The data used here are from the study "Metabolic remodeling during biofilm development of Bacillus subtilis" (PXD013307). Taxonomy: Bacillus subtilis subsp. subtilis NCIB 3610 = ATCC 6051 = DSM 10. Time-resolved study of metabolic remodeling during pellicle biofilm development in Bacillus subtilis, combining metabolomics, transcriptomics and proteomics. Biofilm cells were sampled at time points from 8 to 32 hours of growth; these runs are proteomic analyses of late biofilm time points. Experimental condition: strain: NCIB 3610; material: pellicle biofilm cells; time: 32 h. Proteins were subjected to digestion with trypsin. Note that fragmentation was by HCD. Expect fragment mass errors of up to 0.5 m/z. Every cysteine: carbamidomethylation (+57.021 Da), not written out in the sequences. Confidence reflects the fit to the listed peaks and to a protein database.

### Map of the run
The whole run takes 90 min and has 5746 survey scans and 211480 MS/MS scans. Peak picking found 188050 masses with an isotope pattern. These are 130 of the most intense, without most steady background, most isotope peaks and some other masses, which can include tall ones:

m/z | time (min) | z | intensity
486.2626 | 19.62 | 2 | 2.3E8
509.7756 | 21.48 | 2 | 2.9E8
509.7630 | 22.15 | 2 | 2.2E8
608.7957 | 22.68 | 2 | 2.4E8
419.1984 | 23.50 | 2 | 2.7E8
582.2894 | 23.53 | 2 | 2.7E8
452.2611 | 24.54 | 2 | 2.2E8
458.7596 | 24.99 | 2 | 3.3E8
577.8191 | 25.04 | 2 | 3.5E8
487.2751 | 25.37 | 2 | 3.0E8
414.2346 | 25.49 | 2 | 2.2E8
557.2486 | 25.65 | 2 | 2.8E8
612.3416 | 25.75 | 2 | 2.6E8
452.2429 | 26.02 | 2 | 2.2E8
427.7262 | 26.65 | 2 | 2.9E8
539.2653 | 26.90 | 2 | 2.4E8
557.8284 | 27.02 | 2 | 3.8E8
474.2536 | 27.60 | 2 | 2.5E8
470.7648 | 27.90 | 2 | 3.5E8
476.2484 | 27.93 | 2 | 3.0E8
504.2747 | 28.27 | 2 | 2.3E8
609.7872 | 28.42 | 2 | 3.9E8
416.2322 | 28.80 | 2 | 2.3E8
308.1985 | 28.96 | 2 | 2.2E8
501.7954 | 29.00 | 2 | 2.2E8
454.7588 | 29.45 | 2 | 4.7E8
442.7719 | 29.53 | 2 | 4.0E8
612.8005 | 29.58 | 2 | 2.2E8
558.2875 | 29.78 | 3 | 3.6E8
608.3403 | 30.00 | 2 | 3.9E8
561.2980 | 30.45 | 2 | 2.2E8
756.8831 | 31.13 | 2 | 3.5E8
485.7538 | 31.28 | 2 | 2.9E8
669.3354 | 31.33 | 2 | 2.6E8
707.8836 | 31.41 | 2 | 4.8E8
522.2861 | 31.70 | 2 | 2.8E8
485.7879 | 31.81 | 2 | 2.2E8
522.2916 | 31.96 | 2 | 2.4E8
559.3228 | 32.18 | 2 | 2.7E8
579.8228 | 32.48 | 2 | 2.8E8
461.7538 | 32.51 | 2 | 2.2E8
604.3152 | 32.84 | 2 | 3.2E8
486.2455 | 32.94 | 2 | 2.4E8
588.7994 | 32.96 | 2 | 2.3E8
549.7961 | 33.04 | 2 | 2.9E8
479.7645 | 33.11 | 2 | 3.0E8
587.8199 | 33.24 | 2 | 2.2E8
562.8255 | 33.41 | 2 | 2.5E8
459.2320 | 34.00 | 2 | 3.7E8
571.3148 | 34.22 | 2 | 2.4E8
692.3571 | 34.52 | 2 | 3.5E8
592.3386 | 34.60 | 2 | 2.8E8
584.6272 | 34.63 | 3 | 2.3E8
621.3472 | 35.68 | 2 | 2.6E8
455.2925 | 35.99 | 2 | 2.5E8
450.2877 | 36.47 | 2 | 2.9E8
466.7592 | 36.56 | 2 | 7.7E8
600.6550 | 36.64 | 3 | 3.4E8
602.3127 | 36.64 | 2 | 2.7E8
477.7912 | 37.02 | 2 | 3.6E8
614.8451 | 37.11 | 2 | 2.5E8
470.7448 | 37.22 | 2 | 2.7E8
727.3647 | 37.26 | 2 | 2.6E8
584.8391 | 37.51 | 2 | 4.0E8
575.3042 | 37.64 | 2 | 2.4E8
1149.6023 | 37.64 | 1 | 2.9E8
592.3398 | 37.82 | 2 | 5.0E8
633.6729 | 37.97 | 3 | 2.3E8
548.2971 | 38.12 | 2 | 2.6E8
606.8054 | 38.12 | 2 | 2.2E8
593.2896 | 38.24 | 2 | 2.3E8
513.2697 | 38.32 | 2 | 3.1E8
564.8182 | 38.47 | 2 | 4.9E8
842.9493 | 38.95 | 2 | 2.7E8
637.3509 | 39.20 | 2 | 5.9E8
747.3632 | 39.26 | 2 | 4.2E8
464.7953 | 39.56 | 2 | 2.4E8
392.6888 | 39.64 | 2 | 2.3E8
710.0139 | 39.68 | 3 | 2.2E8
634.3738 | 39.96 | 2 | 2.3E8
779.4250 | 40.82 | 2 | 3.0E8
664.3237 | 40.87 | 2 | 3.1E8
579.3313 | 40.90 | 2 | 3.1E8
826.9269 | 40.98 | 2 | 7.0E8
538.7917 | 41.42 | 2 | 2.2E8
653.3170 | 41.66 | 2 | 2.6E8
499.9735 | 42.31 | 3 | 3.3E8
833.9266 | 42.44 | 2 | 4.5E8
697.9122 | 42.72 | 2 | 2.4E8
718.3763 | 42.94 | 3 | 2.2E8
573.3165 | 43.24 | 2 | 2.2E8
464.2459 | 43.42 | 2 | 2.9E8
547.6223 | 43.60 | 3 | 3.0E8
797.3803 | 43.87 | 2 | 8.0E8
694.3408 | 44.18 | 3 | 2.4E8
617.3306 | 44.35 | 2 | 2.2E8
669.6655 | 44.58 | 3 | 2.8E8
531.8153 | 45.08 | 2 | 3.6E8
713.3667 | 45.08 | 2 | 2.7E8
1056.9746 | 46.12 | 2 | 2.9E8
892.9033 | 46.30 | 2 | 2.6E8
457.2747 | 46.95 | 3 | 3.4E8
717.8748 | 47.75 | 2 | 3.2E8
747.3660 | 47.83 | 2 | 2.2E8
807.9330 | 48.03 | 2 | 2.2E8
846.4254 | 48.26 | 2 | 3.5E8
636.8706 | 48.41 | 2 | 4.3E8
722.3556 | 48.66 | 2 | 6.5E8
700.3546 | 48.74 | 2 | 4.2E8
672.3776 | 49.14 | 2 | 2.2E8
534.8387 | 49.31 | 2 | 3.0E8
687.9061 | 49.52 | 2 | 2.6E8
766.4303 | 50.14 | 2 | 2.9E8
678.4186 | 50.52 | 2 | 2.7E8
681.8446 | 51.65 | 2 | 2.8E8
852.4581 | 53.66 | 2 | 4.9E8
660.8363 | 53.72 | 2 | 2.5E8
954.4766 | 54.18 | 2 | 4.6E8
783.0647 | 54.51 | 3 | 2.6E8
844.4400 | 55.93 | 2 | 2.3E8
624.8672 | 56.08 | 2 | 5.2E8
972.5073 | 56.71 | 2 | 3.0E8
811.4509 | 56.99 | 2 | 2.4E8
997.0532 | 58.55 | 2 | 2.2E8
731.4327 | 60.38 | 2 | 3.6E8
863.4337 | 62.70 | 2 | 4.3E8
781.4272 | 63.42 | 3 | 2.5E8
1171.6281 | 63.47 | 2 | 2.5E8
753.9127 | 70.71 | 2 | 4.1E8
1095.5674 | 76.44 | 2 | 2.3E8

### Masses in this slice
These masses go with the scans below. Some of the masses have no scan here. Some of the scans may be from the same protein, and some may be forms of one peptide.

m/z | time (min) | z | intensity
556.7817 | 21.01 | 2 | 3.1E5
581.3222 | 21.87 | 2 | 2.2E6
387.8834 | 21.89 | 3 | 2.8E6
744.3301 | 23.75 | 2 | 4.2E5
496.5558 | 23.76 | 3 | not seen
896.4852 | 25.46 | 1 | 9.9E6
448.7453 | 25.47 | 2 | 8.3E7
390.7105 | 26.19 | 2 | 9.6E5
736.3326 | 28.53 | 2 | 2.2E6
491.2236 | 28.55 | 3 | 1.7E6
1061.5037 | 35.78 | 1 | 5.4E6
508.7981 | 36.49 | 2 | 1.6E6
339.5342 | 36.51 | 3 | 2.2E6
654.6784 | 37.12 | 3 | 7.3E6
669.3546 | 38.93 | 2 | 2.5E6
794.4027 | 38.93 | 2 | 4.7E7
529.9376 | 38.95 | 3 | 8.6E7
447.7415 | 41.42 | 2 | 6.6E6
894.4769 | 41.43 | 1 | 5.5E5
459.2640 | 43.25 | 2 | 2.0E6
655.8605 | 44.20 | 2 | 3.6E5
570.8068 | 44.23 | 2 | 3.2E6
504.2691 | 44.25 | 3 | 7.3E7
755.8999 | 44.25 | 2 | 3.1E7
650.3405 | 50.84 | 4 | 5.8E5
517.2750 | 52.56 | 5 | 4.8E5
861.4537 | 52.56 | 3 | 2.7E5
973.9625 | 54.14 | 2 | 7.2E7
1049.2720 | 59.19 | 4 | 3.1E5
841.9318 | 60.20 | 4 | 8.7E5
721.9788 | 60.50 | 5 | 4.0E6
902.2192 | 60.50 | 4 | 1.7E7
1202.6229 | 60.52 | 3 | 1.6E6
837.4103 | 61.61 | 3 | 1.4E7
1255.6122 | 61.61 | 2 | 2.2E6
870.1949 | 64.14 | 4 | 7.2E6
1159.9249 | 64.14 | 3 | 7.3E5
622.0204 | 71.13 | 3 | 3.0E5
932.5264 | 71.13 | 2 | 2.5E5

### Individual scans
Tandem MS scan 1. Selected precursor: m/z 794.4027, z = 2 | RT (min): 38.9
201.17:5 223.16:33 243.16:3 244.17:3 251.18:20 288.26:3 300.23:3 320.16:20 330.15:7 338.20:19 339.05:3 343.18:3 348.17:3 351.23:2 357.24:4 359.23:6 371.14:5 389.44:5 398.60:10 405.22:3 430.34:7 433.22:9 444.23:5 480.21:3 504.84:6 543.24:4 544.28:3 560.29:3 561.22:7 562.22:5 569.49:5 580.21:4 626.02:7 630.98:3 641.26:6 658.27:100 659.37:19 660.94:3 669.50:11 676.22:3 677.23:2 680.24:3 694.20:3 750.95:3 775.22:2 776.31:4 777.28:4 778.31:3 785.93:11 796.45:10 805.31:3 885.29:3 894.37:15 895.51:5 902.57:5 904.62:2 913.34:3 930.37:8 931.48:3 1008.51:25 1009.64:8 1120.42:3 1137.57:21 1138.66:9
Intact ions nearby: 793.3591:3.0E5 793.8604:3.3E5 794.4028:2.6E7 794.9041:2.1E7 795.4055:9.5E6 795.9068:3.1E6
Ions assigned:
223.16 a2
251.18 b2
288.26 y2
320.16 b3-H2O
338.20 b3
359.23 y3
398.60 y7 2+
430.34 y4
433.22 b4-H2O
543.24 y5-H2O
561.22 y5
580.21 b5
641.26 y6-NH3
658.27 y6
659.37 y6 isotope
669.50 y12 2+
676.22 b6-H2O
694.20 b6
775.22 b7-H2O
776.31 b7-NH3
894.37 y8
895.51 y8 isotope
913.34 b8-NH3
930.37 b8
931.48 b8 isotope
1008.51 y9
1009.64 y9 isotope
1137.57 y10
1138.66 y10 isotope
Matches:
- SYSLENVHPMAALR - 99%
Source protein: Citrate synthase 2 (citZ, P39120)

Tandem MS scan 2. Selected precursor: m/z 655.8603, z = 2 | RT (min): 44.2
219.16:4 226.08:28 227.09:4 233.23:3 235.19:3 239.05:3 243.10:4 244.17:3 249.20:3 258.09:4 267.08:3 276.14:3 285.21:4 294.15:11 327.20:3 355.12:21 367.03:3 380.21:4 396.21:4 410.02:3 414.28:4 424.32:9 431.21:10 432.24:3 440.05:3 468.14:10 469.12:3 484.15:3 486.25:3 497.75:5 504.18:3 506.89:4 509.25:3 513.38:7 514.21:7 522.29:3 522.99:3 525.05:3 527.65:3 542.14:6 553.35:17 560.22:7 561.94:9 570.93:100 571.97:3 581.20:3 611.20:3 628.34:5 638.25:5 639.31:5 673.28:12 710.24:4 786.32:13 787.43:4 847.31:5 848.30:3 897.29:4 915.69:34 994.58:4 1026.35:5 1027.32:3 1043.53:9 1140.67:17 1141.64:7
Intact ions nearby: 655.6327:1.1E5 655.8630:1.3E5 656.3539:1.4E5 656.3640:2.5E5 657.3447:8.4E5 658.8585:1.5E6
Ions assigned:
276.14 y2-H2O
294.15 y2
396.21 b4
414.28 y3-NH3
431.21 y3
432.24 y3 isotope
542.14 y4-H2O
560.22 y4
561.94 y9-H2O 2+
570.93 y9 2+
638.25 b6
673.28 y5
786.32 y6
787.43 y6 isotope
915.69 y7
1043.53 y8
1140.67 y9
1141.64 y9 isotope
Matches:
- AVPQEIIEHFK - 99%
Source protein: Citrate synthase 2 (citZ, P39120)

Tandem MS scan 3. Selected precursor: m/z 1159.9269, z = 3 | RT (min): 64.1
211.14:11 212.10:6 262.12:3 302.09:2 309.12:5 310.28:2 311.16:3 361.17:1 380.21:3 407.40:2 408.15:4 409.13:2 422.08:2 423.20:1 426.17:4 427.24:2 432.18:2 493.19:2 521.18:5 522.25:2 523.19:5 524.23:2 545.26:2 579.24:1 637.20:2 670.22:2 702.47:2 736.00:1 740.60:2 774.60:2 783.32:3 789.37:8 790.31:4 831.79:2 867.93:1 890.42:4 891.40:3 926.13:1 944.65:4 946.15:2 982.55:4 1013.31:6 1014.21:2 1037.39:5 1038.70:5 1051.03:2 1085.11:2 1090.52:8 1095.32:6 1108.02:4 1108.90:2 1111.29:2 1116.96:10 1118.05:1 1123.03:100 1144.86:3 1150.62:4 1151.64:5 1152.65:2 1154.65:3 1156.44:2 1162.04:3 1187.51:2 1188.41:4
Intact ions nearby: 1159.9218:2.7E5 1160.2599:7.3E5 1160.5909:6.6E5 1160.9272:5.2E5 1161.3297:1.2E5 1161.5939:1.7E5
Ions assigned:
211.14 b2
262.12 y2
432.18 y4
521.18 b5
522.25 b5 isotope
783.32 b7
789.37 y7
790.31 y7 isotope
890.42 y8
891.40 y8 isotope
944.65 y17 2+
1037.39 y9
1116.96 y30-NH3 3+
1150.62 y10
Matches:
- LPPNVDFYSASVYHSLGIDHDLFTPIFAVSR - 99%
Source protein: Citrate synthase 2 (citZ, P39120)

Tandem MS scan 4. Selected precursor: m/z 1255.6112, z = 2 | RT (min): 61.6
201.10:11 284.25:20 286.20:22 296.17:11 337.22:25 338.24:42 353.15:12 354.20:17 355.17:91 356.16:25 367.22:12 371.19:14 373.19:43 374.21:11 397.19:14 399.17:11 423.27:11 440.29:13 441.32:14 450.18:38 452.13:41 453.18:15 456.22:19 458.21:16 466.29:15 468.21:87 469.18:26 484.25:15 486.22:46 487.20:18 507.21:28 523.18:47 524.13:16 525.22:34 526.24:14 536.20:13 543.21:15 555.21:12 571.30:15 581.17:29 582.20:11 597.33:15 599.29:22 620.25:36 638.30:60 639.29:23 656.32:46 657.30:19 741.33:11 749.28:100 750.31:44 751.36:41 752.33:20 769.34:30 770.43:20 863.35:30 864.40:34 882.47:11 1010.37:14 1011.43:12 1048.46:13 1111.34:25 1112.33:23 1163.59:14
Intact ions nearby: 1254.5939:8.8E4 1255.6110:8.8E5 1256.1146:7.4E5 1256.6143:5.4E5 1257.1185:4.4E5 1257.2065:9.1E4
Ions assigned:
286.20 b3
338.24 y2
355.17 b4-H2O
356.16 b4-H2O isotope
373.19 b4
374.21 b4 isotope
452.13 y3
453.18 y3 isotope
458.21 a5
468.21 b5-H2O
469.18 b5-H2O isotope
486.22 b5
487.20 b5 isotope
523.18 y4
524.13 y4 isotope
571.30 a6
599.29 b6
638.30 b7-H2O
639.29 b7-H2O isotope
656.32 b7
657.30 b7 isotope
741.33 a8
749.28 y6
750.31 y6 isotope
769.34 b8
863.35 y7
864.40 b9-H2O
882.47 b9
1010.37 y8
1111.34 y9
Matches:
- TAISLLGLLDSEADTM(ox)NPEANYR - 99%
Source protein: Citrate synthase 2 (citZ, P39120)

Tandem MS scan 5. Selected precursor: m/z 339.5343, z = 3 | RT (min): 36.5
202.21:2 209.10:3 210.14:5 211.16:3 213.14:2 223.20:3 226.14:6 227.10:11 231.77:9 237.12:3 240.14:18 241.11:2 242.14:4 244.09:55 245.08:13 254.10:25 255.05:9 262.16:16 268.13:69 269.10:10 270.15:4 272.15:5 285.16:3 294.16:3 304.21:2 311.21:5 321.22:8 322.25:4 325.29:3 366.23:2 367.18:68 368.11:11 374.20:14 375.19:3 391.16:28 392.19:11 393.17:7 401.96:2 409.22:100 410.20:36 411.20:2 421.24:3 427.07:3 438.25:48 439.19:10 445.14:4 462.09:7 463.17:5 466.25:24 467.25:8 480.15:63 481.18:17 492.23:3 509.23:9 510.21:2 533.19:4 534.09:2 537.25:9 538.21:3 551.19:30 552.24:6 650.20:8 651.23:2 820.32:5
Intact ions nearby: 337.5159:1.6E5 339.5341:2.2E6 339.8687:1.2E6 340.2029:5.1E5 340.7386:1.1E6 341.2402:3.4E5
Ions assigned:
226.14 a3
244.09 y2-H2O
254.10 b3
262.16 y2
367.18 b4
368.11 b4 isotope
391.16 y3-H2O
409.22 y3
410.20 y3 isotope
466.25 b5
467.25 b5 isotope
480.15 y4
481.18 y4 isotope
537.25 b6
538.21 b6 isotope
551.19 y5
552.24 y5 isotope
Matches:
- VPGLVAAFSR - 99%
Source protein: Citrate synthase 2 (citZ, P39120)

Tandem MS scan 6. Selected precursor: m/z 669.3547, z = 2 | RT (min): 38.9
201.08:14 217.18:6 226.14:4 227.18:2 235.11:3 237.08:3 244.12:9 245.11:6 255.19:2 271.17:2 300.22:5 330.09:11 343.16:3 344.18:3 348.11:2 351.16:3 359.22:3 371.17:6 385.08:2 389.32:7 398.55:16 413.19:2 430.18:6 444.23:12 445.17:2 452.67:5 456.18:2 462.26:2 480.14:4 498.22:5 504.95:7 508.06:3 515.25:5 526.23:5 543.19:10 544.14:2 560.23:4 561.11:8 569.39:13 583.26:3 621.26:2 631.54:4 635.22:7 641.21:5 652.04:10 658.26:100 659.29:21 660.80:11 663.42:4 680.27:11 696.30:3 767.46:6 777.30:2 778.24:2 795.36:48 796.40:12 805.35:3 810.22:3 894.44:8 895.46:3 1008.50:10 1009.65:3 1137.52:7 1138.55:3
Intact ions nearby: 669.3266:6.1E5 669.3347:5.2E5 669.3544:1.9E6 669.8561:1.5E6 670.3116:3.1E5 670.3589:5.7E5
Compared with scan 1, this peptide measures about 250.10 Da lighter. The two peak together, so the shorter may have broken off the longer in the ion source. Shared peaks include that scan's y3, y4, y6, y7 2+, y8, y9 and y10. Shifted by that mass: scan 1's b5 to 330.09 (b3 here), b6 to 444.23 (b4 here), b8 to 680.27 (b6 here).
Ions assigned:
201.08 b2
271.17 y2-NH3
330.09 b3
359.22 y3
398.55 y7 2+
413.19 y4-NH3
430.18 y4
444.23 b4
445.17 b4 isotope
515.25 a5
526.23 b5-NH3
543.19 b5
569.39 y10 2+
641.21 y6-NH3
658.26 y6
659.29 y6 isotope
680.27 b6
777.30 b7
795.36 y7
796.40 y7 isotope
894.44 y8
895.46 y8 isotope
1008.50 y9
1009.65 y9 isotope
1137.52 y10
1138.55 y10 isotope
Matches:
- SLENVHPMAALR - 99%
Source protein: Citrate synthase 2 (citZ, P39120)

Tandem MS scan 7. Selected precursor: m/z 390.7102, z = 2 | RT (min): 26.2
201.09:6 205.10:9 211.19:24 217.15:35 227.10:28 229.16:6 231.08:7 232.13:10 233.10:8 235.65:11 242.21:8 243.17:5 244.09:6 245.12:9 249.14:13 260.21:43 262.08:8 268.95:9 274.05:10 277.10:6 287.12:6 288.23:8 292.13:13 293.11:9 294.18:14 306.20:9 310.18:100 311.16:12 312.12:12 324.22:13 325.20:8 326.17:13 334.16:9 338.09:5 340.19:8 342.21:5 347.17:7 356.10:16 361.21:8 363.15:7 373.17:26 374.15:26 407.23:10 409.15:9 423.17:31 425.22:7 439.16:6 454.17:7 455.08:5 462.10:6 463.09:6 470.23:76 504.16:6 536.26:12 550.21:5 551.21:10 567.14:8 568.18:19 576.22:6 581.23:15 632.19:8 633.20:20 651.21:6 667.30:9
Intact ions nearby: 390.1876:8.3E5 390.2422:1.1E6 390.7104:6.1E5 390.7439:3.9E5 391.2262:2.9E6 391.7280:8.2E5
Ions assigned: nothing assigned
Matches: not identified

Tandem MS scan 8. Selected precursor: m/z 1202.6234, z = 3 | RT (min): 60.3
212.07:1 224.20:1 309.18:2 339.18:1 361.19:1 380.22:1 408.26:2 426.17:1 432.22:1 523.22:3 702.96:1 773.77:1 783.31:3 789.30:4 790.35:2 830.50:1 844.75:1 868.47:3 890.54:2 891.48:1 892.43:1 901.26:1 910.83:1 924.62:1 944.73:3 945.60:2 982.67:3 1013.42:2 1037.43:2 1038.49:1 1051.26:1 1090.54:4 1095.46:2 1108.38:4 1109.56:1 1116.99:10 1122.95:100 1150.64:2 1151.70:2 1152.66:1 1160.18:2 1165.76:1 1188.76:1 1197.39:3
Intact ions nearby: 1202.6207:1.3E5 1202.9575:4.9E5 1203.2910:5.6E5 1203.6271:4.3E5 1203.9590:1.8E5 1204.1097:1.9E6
Relative to scan 3, the neutral mass is about 128.09 Da heavier. Recurring here: scan 3's y7, y9, y10 and y17 2+.
Ions assigned:
789.30 y7
790.35 y7 isotope
944.73 y17 2+
1037.43 y9
1038.49 y9 isotope
1116.99 y30-NH3 3+
1150.64 y10
1160.18 y31 3+
Matches:
- KLPPNVDFYSASVYHSLGIDHDLFTPIFAVSR - 90%
Source protein: Citrate synthase 2 (citZ, P39120)

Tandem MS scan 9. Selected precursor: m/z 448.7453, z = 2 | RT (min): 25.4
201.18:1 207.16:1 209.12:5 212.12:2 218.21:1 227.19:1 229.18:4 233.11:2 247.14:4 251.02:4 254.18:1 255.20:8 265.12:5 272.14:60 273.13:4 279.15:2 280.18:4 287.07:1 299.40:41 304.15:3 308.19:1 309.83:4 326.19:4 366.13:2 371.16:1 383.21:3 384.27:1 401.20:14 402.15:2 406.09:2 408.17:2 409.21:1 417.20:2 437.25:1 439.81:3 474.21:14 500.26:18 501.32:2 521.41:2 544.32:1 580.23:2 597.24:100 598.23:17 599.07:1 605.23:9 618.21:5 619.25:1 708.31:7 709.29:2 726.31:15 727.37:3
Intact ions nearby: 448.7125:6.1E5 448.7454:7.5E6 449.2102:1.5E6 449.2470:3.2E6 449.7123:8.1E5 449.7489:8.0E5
Ions assigned:
255.20 y2-NH3
272.14 y2 or a3
299.40 y5 2+
383.21 y3-H2O
401.20 y3
402.15 y3 isotope
439.81 precursor-H2O 2+
500.26 y4
501.32 y4 isotope
580.23 y5-NH3
597.24 y5
598.23 y5 isotope
708.31 y6-H2O
726.31 y6
727.37 y6 isotope
Matches:
- GLEPVEPR - 90%
Source protein: Citrate synthase 2 (citZ, P39120)

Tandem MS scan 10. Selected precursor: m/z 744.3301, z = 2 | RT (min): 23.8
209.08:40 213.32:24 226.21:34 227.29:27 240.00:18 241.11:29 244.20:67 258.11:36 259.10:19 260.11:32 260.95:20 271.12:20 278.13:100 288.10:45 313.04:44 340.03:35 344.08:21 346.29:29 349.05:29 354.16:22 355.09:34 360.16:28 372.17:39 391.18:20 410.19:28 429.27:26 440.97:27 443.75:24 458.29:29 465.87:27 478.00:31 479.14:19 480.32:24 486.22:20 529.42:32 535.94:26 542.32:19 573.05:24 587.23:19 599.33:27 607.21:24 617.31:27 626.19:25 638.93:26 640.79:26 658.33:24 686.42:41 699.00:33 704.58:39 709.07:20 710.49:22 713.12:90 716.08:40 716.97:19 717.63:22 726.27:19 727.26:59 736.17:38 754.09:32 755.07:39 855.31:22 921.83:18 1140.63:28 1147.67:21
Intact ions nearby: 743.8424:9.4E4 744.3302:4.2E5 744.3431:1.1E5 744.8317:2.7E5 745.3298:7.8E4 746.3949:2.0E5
Ions assigned:
260.11 y2-H2O
278.13 y2
344.08 a3
349.05 y3
354.16 b3-H2O
355.09 b3-NH3
372.17 b3
478.00 y4
486.22 b4
607.21 y5
716.08 b6-H2O
716.97 b6-H2O isotope
754.09 y6
855.31 y7
Matches:
- KNENM(ox)TFEEAMK - 99%
Source protein: Exodeoxyribonuclease 7 small subunit (xseB, P54522)

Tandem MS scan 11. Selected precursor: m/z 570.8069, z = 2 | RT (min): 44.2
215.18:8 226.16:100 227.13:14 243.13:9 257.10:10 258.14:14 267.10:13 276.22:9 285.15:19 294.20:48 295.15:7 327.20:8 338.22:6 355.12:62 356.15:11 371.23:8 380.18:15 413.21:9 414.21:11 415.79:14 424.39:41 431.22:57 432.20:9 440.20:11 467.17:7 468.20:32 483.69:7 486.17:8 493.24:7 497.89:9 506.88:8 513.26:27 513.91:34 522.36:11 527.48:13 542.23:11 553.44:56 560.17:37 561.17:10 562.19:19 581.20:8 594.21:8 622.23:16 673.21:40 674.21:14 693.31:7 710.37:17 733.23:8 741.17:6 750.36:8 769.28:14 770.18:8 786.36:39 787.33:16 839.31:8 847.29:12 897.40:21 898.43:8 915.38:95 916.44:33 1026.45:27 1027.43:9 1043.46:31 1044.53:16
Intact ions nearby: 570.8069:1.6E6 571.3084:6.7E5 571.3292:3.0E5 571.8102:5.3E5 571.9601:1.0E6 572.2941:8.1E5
Against scan 2, the neutral mass is about 170.11 Da lighter. The two peak together, so the shorter may have broken off the longer in the ion source. Shared peaks include scan 2's y2, y3, y4, y5, y6, y7 and y8. Shifted by that mass: scan 2's b4 to 226.16 (b2 here), b6 to 468.20 (b4 here).
Ions assigned:
226.16 b2
276.22 y2-H2O
294.20 y2
327.20 a3
338.22 b3-NH3
355.12 b3
356.15 b3 isotope
413.21 y3-H2O
414.21 y3-NH3
424.39 b7 2+
431.22 y3
432.20 y3 isotope
468.20 b4
497.89 b8 2+
522.36 y8 2+
542.23 y4-H2O
560.17 y4
561.17 y4 isotope
581.20 b5
673.21 y5
674.21 y5 isotope
693.31 b6-NH3
710.37 b6
786.36 y6
787.33 y6 isotope
847.29 b7
897.40 y7-H2O
898.43 y7-H2O isotope
915.38 y7
916.44 y7 isotope
1026.45 y8-NH3
1027.43 y8-NH3 isotope
1043.46 y8
1044.53 y8 isotope
Matches:
- PQEIIEHFK - 99%
Source protein: Citrate synthase 2 (citZ, P39120)

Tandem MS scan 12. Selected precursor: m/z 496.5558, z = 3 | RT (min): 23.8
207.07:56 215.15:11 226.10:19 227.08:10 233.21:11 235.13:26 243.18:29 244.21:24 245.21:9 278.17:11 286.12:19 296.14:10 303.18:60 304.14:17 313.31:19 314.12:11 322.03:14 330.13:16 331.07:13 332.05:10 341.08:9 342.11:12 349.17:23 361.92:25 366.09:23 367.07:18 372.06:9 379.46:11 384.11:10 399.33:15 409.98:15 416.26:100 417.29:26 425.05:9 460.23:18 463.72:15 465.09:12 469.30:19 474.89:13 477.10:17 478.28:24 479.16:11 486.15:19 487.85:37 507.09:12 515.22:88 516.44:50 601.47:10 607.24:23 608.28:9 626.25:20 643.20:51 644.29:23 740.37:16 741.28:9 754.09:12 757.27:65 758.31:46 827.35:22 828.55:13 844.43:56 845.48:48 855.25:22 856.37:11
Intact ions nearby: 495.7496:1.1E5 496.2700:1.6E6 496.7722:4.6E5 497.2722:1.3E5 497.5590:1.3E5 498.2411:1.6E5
Same neutral mass as scan 10, at another charge and at about the same time. Shared peaks include scan 10's b4, y2, y3, y4 and y5.
Ions assigned:
215.15 a2
226.10 b2-NH3
243.18 b2
278.17 y2
349.17 y3
460.23 y4-H2O
478.28 y4
486.15 b4
607.24 y5
608.28 y5 isotope
Matches:
- KNENM(ox)TFEEAMK - 90%
Source protein: Exodeoxyribonuclease 7 small subunit (xseB, P54522)

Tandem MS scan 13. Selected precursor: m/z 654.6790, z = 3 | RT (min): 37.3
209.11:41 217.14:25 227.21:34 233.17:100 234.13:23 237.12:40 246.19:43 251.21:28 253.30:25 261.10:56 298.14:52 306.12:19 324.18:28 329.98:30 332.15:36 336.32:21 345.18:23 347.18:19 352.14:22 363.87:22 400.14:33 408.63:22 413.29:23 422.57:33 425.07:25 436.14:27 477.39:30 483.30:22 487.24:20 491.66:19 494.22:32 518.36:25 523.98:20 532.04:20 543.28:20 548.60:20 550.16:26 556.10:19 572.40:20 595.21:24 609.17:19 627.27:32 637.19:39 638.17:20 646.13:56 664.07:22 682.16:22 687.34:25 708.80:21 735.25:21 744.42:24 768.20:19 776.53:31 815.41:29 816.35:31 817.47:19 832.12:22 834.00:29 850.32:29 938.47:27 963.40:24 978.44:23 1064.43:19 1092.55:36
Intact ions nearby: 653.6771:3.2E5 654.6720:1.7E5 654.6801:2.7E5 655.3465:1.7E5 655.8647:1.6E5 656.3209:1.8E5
Ions assigned:
246.19 y2
298.14 b3
347.18 y3
436.14 b8 2+
494.22 y4
595.21 y5
735.25 y7
776.53 y14 2+
Matches:
- ALILHADHELNAS(-h2o)TFTAR - 40%
- ALILHADHE(-h2o)LNASTFTAR - 20%
- ALILHAD(-h2o)HELNASTFTAR - 10%
- ALILHADHELNAST(-h2o)FTAR - 10%
- another sequence or form - 20%
Source protein: Citrate synthase 2 (citZ, P39120)

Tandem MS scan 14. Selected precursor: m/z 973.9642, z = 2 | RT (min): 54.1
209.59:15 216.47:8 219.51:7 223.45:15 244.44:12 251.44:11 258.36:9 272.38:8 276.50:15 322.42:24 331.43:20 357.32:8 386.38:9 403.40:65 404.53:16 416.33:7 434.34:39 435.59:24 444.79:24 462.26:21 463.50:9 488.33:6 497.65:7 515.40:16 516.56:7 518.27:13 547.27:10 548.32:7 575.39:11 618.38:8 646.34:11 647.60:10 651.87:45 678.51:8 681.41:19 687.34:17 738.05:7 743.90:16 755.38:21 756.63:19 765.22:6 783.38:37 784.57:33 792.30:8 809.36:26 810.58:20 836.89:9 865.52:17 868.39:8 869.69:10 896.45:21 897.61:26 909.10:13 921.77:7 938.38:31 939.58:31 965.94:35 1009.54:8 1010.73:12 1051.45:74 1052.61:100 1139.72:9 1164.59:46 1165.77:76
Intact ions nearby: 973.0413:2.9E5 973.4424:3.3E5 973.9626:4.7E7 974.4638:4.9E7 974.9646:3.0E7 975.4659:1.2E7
Ions assigned:
403.40 y3
404.53 y3 isotope
462.26 b4
518.27 y4
547.27 a5
575.39 b5
618.38 a6
646.34 b6
681.41 y5
755.38 a7
765.22 b7-H2O
783.38 b7
792.30 y6-NH3
809.36 y6
896.45 b8
938.38 y7
965.94 precursor-NH3 2+
1009.54 b9
1051.45 y8
1164.59 y9
Matches:
- MSGWLAHILEQYDNNR - 99%
Source protein: Citrate synthase 2 (citZ, P39120)

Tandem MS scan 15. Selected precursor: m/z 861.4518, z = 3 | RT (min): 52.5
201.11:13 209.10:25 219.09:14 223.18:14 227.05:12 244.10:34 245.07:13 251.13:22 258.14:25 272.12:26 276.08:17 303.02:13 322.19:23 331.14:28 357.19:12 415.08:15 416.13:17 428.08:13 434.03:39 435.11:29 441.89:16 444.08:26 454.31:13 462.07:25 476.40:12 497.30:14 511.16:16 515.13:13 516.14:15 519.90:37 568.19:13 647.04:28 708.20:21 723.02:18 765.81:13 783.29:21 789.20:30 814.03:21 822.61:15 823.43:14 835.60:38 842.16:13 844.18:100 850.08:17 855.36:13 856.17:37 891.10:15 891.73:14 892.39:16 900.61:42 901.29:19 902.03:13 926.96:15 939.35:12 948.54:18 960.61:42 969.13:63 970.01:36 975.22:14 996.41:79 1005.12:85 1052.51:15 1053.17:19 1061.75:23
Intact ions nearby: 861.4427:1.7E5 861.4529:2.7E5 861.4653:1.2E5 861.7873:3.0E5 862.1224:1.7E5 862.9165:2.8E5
Ions assigned:
201.11 b2-H2O
219.09 b2
272.12 y2
276.08 b3
428.08 y3
444.08 b4-H2O
462.07 b4
519.90 y8 2+
723.02 y11 2+
783.29 b7
844.18 y13 2+
900.61 y14 2+
969.13 y15 2+
Matches:
- MSGWLAHILEQYDNNRLIRPR - 99%
Source protein: Citrate synthase 2 (citZ, P39120)

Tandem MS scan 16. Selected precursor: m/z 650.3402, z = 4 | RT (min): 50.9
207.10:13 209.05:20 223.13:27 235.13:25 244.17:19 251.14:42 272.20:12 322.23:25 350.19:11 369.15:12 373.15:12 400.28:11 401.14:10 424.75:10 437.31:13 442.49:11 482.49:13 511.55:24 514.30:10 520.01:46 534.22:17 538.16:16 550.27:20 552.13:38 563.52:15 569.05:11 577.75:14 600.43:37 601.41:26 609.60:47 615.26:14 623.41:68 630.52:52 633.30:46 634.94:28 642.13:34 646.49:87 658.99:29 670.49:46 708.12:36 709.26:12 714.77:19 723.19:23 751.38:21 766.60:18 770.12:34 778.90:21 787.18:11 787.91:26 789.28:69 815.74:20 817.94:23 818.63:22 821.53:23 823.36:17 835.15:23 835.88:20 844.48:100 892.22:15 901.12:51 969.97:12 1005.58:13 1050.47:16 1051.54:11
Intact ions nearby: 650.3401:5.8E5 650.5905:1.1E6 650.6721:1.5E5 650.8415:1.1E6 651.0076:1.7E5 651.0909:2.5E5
Relative to scan 15, the neutral mass is about 16.00 Da heavier. Shared peaks include that scan's y2 and y8 2+. Moved by the same mass: that scan's b2 to 235.13.
Ions assigned:
207.10 a2
235.13 b2
272.20 y2
400.28 b7 2+
482.49 y11 3+
520.01 y8 2+
642.13 b11 2+
658.99 y10 2+
708.12 y17 3+
723.19 y11 2+ or b12 2+
770.12 y18 3+
787.91 y12 2+
817.94 y20 3+
Matches:
- M(ox)SGWLAHILEQYDNNRLIRPR - 99%
Source protein: Citrate synthase 2 (citZ, P39120)

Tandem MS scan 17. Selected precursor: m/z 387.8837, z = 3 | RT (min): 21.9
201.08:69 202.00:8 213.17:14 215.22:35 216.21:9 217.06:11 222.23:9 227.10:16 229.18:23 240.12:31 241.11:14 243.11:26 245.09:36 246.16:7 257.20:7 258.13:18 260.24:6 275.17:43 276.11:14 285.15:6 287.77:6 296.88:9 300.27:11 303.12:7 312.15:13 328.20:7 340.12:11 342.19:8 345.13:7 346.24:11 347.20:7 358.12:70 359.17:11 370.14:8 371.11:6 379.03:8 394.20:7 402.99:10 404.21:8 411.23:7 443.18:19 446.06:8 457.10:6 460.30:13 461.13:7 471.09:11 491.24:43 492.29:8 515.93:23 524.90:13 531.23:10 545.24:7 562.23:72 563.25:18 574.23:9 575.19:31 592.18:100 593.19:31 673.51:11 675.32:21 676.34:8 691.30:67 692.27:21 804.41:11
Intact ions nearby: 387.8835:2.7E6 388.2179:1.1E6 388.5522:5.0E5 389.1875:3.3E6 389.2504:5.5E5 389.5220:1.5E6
Ions assigned:
215.22 a2
243.11 b2
257.20 y2-H2O
258.13 y2-NH3
275.17 y2
287.77 y5-H2O 2+
296.88 y5 2+
340.12 b3-H2O
346.24 y6 2+
358.12 b3
359.17 b3 isotope
402.99 y7 2+
443.18 a4
460.30 y8 2+
471.09 b4
491.24 y4
492.29 y4 isotope
515.93 y9-H2O 2+
524.90 y9 2+
592.18 y5
593.19 y5 isotope
691.30 y6
692.27 y6 isotope
804.41 y7
Matches:
- IEDIVTSEKK - 99%
Source protein: Citrate synthase 2 (citZ, P39120)

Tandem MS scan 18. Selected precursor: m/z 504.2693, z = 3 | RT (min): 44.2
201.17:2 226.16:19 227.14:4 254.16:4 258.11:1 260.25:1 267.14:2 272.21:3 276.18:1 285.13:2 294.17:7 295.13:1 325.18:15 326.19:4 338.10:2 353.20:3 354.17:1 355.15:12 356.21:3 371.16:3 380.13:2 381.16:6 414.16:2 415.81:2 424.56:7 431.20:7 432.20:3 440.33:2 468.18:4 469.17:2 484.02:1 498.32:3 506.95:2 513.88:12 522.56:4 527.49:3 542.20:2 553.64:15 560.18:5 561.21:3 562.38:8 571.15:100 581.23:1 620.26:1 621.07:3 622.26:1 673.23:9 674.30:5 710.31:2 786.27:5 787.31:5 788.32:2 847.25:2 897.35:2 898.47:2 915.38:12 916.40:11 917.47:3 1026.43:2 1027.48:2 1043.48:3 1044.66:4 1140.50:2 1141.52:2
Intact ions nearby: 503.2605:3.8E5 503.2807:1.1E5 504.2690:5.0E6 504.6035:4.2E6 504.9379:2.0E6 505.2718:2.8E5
Relative to scan 2, this peptide measures about 200.08 Da heavier. The peaks in common include that scan's y3, y4, y5, y6, y7, y8, y9 and y9 2+.
Ions assigned:
294.17 y2
371.16 b4
431.20 y3
468.18 b5
560.18 y4
571.15 y9 2+
673.23 y5
786.27 y6
915.38 y7
1026.43 y8-NH3
1027.48 y8-NH3 isotope
1043.48 y8
1140.50 y9
Matches:
- EAAVPQEIIEHFK - 99%
Source protein: Citrate synthase 2 (citZ, P39120)

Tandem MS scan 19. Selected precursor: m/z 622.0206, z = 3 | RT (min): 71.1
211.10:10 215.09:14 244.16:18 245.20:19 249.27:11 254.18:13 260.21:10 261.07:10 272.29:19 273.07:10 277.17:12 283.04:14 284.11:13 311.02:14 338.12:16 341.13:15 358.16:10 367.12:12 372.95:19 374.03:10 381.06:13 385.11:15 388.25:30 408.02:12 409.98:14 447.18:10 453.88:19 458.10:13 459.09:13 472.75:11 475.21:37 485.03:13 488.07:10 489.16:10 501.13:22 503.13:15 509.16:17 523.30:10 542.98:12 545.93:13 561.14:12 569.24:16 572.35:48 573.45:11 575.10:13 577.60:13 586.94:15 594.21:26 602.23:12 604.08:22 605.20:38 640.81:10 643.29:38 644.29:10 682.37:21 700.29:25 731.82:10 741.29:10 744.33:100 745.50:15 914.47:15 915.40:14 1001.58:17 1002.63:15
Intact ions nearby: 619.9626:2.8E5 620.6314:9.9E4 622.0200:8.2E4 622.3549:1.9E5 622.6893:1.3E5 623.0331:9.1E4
Ions assigned:
244.16 a3
260.21 y2
367.12 b4-H2O
385.11 b4
388.25 y4
501.13 y5 or y11 2+
569.24 b6-H2O
572.35 y6
573.45 y6 isotope
643.29 y7
644.29 y7 isotope
682.37 b14 2+ or b7-H2O
700.29 b7
744.33 y8
745.50 y8 isotope
914.47 y10
1001.58 y11
Matches:
- VATLSDIYSGITAAIGALK - 99%
Source protein: Citrate synthase 2 (citZ, P39120)

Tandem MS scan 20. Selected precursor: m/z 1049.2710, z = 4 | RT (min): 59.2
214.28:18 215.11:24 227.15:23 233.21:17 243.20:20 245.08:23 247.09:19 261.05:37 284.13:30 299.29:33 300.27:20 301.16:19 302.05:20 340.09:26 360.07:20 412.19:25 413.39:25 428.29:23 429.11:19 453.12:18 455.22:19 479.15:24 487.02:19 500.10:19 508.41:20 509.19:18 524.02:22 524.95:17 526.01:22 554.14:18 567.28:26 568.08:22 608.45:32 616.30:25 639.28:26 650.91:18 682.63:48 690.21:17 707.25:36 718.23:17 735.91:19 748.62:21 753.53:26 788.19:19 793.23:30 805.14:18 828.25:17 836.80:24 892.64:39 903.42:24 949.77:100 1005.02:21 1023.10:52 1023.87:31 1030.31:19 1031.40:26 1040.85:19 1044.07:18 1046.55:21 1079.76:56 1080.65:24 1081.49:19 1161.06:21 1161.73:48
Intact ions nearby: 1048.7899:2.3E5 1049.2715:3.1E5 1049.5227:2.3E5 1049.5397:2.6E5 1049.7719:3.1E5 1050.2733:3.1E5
Ions assigned:
243.20 y2-H2O
261.05 y2
299.29 b3
428.29 b4
479.15 y4
508.41 b5-NH3
524.02 y9 2+
608.45 y5
682.63 b18 3+
707.25 y6
753.53 b7
828.25 b15 2+
892.64 b16 2+
949.77 y8 or b17 2+
1023.10 b18 2+
1046.55 y9
1079.76 b19 2+
1161.06 b20 2+
Matches:
- KGLEPVEPREDYGIAENFLYTLNGEEPSPIEVEAFNK - 99%
Source protein: Citrate synthase 2 (citZ, P39120)

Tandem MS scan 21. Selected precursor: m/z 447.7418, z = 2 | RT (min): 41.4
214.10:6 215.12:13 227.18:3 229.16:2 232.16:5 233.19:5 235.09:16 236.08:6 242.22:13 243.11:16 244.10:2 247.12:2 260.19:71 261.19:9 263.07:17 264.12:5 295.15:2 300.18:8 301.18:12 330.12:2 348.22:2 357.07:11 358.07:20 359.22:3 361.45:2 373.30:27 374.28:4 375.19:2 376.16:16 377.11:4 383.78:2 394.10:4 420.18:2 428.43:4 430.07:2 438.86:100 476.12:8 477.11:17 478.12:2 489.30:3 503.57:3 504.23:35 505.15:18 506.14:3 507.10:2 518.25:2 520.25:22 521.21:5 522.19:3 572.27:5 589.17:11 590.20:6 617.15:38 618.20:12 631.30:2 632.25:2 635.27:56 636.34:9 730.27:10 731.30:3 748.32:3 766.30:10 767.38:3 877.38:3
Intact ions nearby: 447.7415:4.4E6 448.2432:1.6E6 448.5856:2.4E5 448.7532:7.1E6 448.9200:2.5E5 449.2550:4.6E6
Ions assigned:
232.16 a2
242.22 y2-H2O or b2-H2O
243.11 b2-NH3 or y2-NH3
260.19 y2 or b2
357.07 b3-H2O
358.07 b3-NH3
359.22 b3-NH3 isotope
373.30 y3
374.28 y3 isotope
438.86 precursor-H2O 2+
504.23 b4-H2O
520.25 y4
521.21 y4 isotope
617.15 b5-H2O
635.27 y5 or b5
730.27 b6-H2O
766.30 y6
767.38 y6 isotope
Matches:
- QMDFILK - 85%
- NEMFILK - 15%
Source protein: Exodeoxyribonuclease 7 small subunit (xseB, P54522)

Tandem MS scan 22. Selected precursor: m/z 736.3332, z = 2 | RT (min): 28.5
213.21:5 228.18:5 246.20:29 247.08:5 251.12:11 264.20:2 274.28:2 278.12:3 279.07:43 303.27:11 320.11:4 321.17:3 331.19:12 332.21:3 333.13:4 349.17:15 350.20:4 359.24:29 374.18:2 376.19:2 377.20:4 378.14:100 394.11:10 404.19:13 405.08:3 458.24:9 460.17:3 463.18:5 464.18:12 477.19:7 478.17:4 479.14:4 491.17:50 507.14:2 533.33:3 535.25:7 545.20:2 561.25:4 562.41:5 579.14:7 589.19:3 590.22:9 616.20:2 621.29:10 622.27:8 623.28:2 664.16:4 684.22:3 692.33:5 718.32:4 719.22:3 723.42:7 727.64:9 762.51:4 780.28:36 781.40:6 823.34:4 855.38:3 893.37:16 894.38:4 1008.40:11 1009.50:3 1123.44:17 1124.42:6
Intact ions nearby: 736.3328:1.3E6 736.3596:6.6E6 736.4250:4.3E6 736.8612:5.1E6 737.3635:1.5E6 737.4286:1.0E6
Compared with scan 10, the neutral mass is about 15.99 Da lighter. Shared peaks include scan 10's y2, y3 and y7.
Ions assigned:
278.12 y2
331.19 y3-H2O
349.17 y3
350.20 y3 isotope
378.14 y6 2+
458.24 a4
460.17 y4-H2O
590.22 y5-NH3
718.32 b6
727.64 precursor-H2O 2+
855.38 y7
1123.44 b9
1124.42 b9 isotope
Matches:
- KNENMTFEEAMK - 90%
Source protein: Exodeoxyribonuclease 7 small subunit (xseB, P54522)

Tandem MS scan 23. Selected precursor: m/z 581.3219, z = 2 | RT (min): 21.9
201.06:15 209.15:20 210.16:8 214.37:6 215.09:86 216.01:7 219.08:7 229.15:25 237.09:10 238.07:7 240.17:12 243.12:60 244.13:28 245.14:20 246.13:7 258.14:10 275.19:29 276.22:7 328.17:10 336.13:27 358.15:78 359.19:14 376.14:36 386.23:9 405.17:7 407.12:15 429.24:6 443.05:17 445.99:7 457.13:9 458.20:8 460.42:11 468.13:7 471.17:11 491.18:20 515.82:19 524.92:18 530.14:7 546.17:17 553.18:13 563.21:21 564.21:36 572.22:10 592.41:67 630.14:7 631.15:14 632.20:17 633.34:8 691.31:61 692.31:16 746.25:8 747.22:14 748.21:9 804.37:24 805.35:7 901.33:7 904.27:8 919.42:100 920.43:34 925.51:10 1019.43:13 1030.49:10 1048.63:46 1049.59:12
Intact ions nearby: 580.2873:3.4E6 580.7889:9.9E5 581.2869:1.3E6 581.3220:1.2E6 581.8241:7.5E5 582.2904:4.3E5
Same neutral mass as scan 17, at another charge and at about the same time. Shared peaks include that scan's b4, y2, y4, y5, y6, y7, y8 2+ and y9 2+.
Ions assigned:
215.09 a2
243.12 b2
258.14 y2-NH3
275.19 y2
358.15 b3
359.19 b3 isotope
386.23 y3-H2O
460.42 y8 2+
471.17 b4
491.18 y4
524.92 y9 2+
572.22 precursor-H2O 2+
592.41 y5
691.31 y6
692.31 y6 isotope
804.37 y7
805.35 y7 isotope
901.33 y8-H2O
919.42 y8
920.43 y8 isotope
1030.49 y9-H2O
1048.63 y9
1049.59 y9 isotope
Matches:
- IEDIVTSEKK - 99%
Source protein: Citrate synthase 2 (citZ, P39120)

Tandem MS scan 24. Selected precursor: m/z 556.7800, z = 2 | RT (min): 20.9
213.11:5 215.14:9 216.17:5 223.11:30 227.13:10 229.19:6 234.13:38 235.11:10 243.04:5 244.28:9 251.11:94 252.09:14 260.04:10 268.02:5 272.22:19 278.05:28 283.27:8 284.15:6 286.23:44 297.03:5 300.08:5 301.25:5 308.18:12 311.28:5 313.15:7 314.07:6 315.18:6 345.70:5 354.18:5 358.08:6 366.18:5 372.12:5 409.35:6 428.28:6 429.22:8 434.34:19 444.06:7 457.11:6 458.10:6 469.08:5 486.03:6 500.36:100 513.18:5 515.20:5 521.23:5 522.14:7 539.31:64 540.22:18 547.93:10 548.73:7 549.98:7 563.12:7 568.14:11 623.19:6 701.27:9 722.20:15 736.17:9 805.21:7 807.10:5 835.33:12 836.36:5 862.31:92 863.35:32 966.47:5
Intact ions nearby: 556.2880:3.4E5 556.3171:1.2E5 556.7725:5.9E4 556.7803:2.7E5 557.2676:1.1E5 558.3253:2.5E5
Ions assigned:
223.11 a2
251.11 b2
260.04 y2-H2O
278.05 y2
308.18 b3
434.34 y4
500.36 y10 2+
547.93 precursor-H2O 2+
736.17 b8
835.33 b9
836.36 b9 isotope
862.31 y9
863.35 y9 isotope
966.47 b10
Matches:
- LHGGANEGVMK - 99%
Source protein: Citrate synthase 2 (citZ, P39120)

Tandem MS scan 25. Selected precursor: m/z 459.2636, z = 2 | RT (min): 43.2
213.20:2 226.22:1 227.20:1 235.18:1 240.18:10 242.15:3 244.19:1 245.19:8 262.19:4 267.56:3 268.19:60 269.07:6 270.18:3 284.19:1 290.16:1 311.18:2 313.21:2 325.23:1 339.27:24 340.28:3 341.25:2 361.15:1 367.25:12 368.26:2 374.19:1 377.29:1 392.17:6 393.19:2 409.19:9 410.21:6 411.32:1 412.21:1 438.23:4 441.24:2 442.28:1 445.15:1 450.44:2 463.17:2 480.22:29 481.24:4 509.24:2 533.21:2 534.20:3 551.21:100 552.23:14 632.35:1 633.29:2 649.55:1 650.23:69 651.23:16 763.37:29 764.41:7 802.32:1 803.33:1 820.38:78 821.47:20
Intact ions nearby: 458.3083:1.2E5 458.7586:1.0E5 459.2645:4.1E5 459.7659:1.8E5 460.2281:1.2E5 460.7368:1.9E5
Against scan 5, this peptide measures about 99.07 Da lighter. The peaks in common include that scan's y2, y3, y4 and y5. Moved by the same mass: that scan's b4 to 268.19 (b3 here), b5 to 367.25 (b4 here), b6 to 438.23 (b5 here).
Ions assigned:
240.18 a3
262.19 y2
268.19 b3
339.27 a4
367.25 b4
368.26 b4 isotope
392.17 y3-NH3
393.19 y3-NH3 isotope
409.19 y3
438.23 b5
463.17 y4-NH3
480.22 y4
509.24 b6
534.20 y5-NH3
551.21 y5
552.23 y5 isotope
650.23 y6
651.23 y6 isotope
763.37 y7
764.41 y7 isotope
820.38 y8
821.47 y8 isotope
Matches:
- PGLVAAFSR - 99%
Source protein: Citrate synthase 2 (citZ, P39120)

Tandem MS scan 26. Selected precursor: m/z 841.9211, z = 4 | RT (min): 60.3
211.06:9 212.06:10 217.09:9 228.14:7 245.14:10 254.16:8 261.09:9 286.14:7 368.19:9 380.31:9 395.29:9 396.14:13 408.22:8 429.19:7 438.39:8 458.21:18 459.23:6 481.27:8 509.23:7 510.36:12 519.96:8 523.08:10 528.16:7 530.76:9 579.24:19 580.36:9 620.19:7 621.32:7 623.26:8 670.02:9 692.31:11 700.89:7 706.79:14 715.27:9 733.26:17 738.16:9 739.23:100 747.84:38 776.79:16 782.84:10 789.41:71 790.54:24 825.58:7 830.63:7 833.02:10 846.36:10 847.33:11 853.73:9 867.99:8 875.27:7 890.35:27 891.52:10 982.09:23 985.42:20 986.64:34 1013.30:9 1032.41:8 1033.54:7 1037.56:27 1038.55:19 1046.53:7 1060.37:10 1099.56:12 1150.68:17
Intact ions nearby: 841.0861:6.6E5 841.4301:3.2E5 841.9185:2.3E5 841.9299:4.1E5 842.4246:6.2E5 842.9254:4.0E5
Relative to scan 3, the neutral mass is about 113.10 Da lighter. Recurring here: scan 3's y7, y8, y9 and y10. Shifted by that mass: scan 3's b5 to 408.22 (b4 here).
Ions assigned:
245.14 y2-NH3
395.29 y7 2+
408.22 b4
523.08 b5
579.24 y5
580.36 y5 isotope
692.31 y6
739.23 b13 2+ or b20 3+
776.79 b21 3+
782.84 b14 2+
789.41 y7
790.54 y7 isotope
867.99 b16 2+
890.35 y8
891.52 y8 isotope
982.09 b18 2+
986.64 y26 3+
1013.30 y18 2+
1037.56 y9
1038.55 y9 isotope
1060.37 b10-H2O
1150.68 y10
Matches:
- PPNVDFYSASVYHSLGIDHDLFTPIFAVSR - 99%
Source protein: Citrate synthase 2 (citZ, P39120)

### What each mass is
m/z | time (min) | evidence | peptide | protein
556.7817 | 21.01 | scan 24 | LHGGANEGVMK | citZ
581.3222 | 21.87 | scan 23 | IEDIVTSEKK | citZ
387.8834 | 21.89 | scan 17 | IEDIVTSEKK | citZ
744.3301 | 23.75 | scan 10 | KNENM(ox)TFEEAMK | xseB
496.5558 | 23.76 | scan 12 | KNENM(ox)TFEEAMK | xseB
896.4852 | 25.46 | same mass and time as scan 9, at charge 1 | GLEPVEPR | citZ
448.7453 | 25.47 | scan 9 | GLEPVEPR | citZ
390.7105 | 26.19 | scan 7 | not assigned | -
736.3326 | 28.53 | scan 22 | KNENMTFEEAMK | xseB
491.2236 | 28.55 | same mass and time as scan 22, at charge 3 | KNENMTFEEAMK | xseB
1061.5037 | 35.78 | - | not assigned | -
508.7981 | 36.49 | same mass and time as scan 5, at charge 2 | VPGLVAAFSR | citZ
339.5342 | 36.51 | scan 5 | VPGLVAAFSR | citZ
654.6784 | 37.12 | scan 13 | ALILHADHELNAS(-h2o)TFTAR (site uncertain) | citZ
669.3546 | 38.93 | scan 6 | SLENVHPMAALR | citZ
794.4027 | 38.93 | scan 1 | SYSLENVHPMAALR | citZ
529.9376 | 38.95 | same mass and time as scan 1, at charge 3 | SYSLENVHPMAALR | citZ
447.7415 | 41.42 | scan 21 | QMDFILK | xseB
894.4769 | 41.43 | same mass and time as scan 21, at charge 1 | QMDFILK | xseB
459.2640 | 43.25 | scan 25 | PGLVAAFSR | citZ
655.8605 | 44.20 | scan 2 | AVPQEIIEHFK | citZ
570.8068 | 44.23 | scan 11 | PQEIIEHFK | citZ
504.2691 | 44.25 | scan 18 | EAAVPQEIIEHFK | citZ
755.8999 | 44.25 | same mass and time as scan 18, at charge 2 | EAAVPQEIIEHFK | citZ
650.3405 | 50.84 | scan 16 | M(ox)SGWLAHILEQYDNNRLIRPR | citZ
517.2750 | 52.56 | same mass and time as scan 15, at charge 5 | MSGWLAHILEQYDNNRLIRPR | citZ
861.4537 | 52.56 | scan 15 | MSGWLAHILEQYDNNRLIRPR | citZ
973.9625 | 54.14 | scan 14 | MSGWLAHILEQYDNNR | citZ
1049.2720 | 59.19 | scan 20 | KGLEPVEPREDYGIAENFLYTLNGEEPSPIEVEAFNK | citZ
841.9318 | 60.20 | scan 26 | PPNVDFYSASVYHSLGIDHDLFTPIFAVSR | citZ
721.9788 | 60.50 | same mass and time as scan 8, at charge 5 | KLPPNVDFYSASVYHSLGIDHDLFTPIFAVSR | citZ
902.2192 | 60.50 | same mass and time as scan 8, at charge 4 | KLPPNVDFYSASVYHSLGIDHDLFTPIFAVSR | citZ
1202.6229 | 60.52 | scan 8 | KLPPNVDFYSASVYHSLGIDHDLFTPIFAVSR | citZ
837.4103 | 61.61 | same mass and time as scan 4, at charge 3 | TAISLLGLLDSEADTM(ox)NPEANYR | citZ
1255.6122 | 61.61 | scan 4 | TAISLLGLLDSEADTM(ox)NPEANYR | citZ
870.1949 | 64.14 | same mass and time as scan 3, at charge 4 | LPPNVDFYSASVYHSLGIDHDLFTPIFAVSR | citZ
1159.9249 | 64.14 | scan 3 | LPPNVDFYSASVYHSLGIDHDLFTPIFAVSR | citZ
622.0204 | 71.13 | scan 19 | VATLSDIYSGITAAIGALK | citZ
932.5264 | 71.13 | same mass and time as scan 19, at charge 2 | VATLSDIYSGITAAIGALK | citZ

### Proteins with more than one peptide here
- Scans 1, 2, 3, 4, 5, 6, 8, 9, 11, 13, 14, 15, 16, 17, 18, 19, 20, 23, 24, 25 and 26: 19 peptides of Citrate synthase 2 (citZ, P39120). These scans cover residues 69-118, 127-136, 139-193, 196-214, 217-227 and 293-354 of its 372 residues.
- Scans 10, 12, 21 and 22: 2 peptides of Exodeoxyribonuclease 7 small subunit (xseB, P54522). These scans cover residues 6-17 and 60-66 of its 84 residues.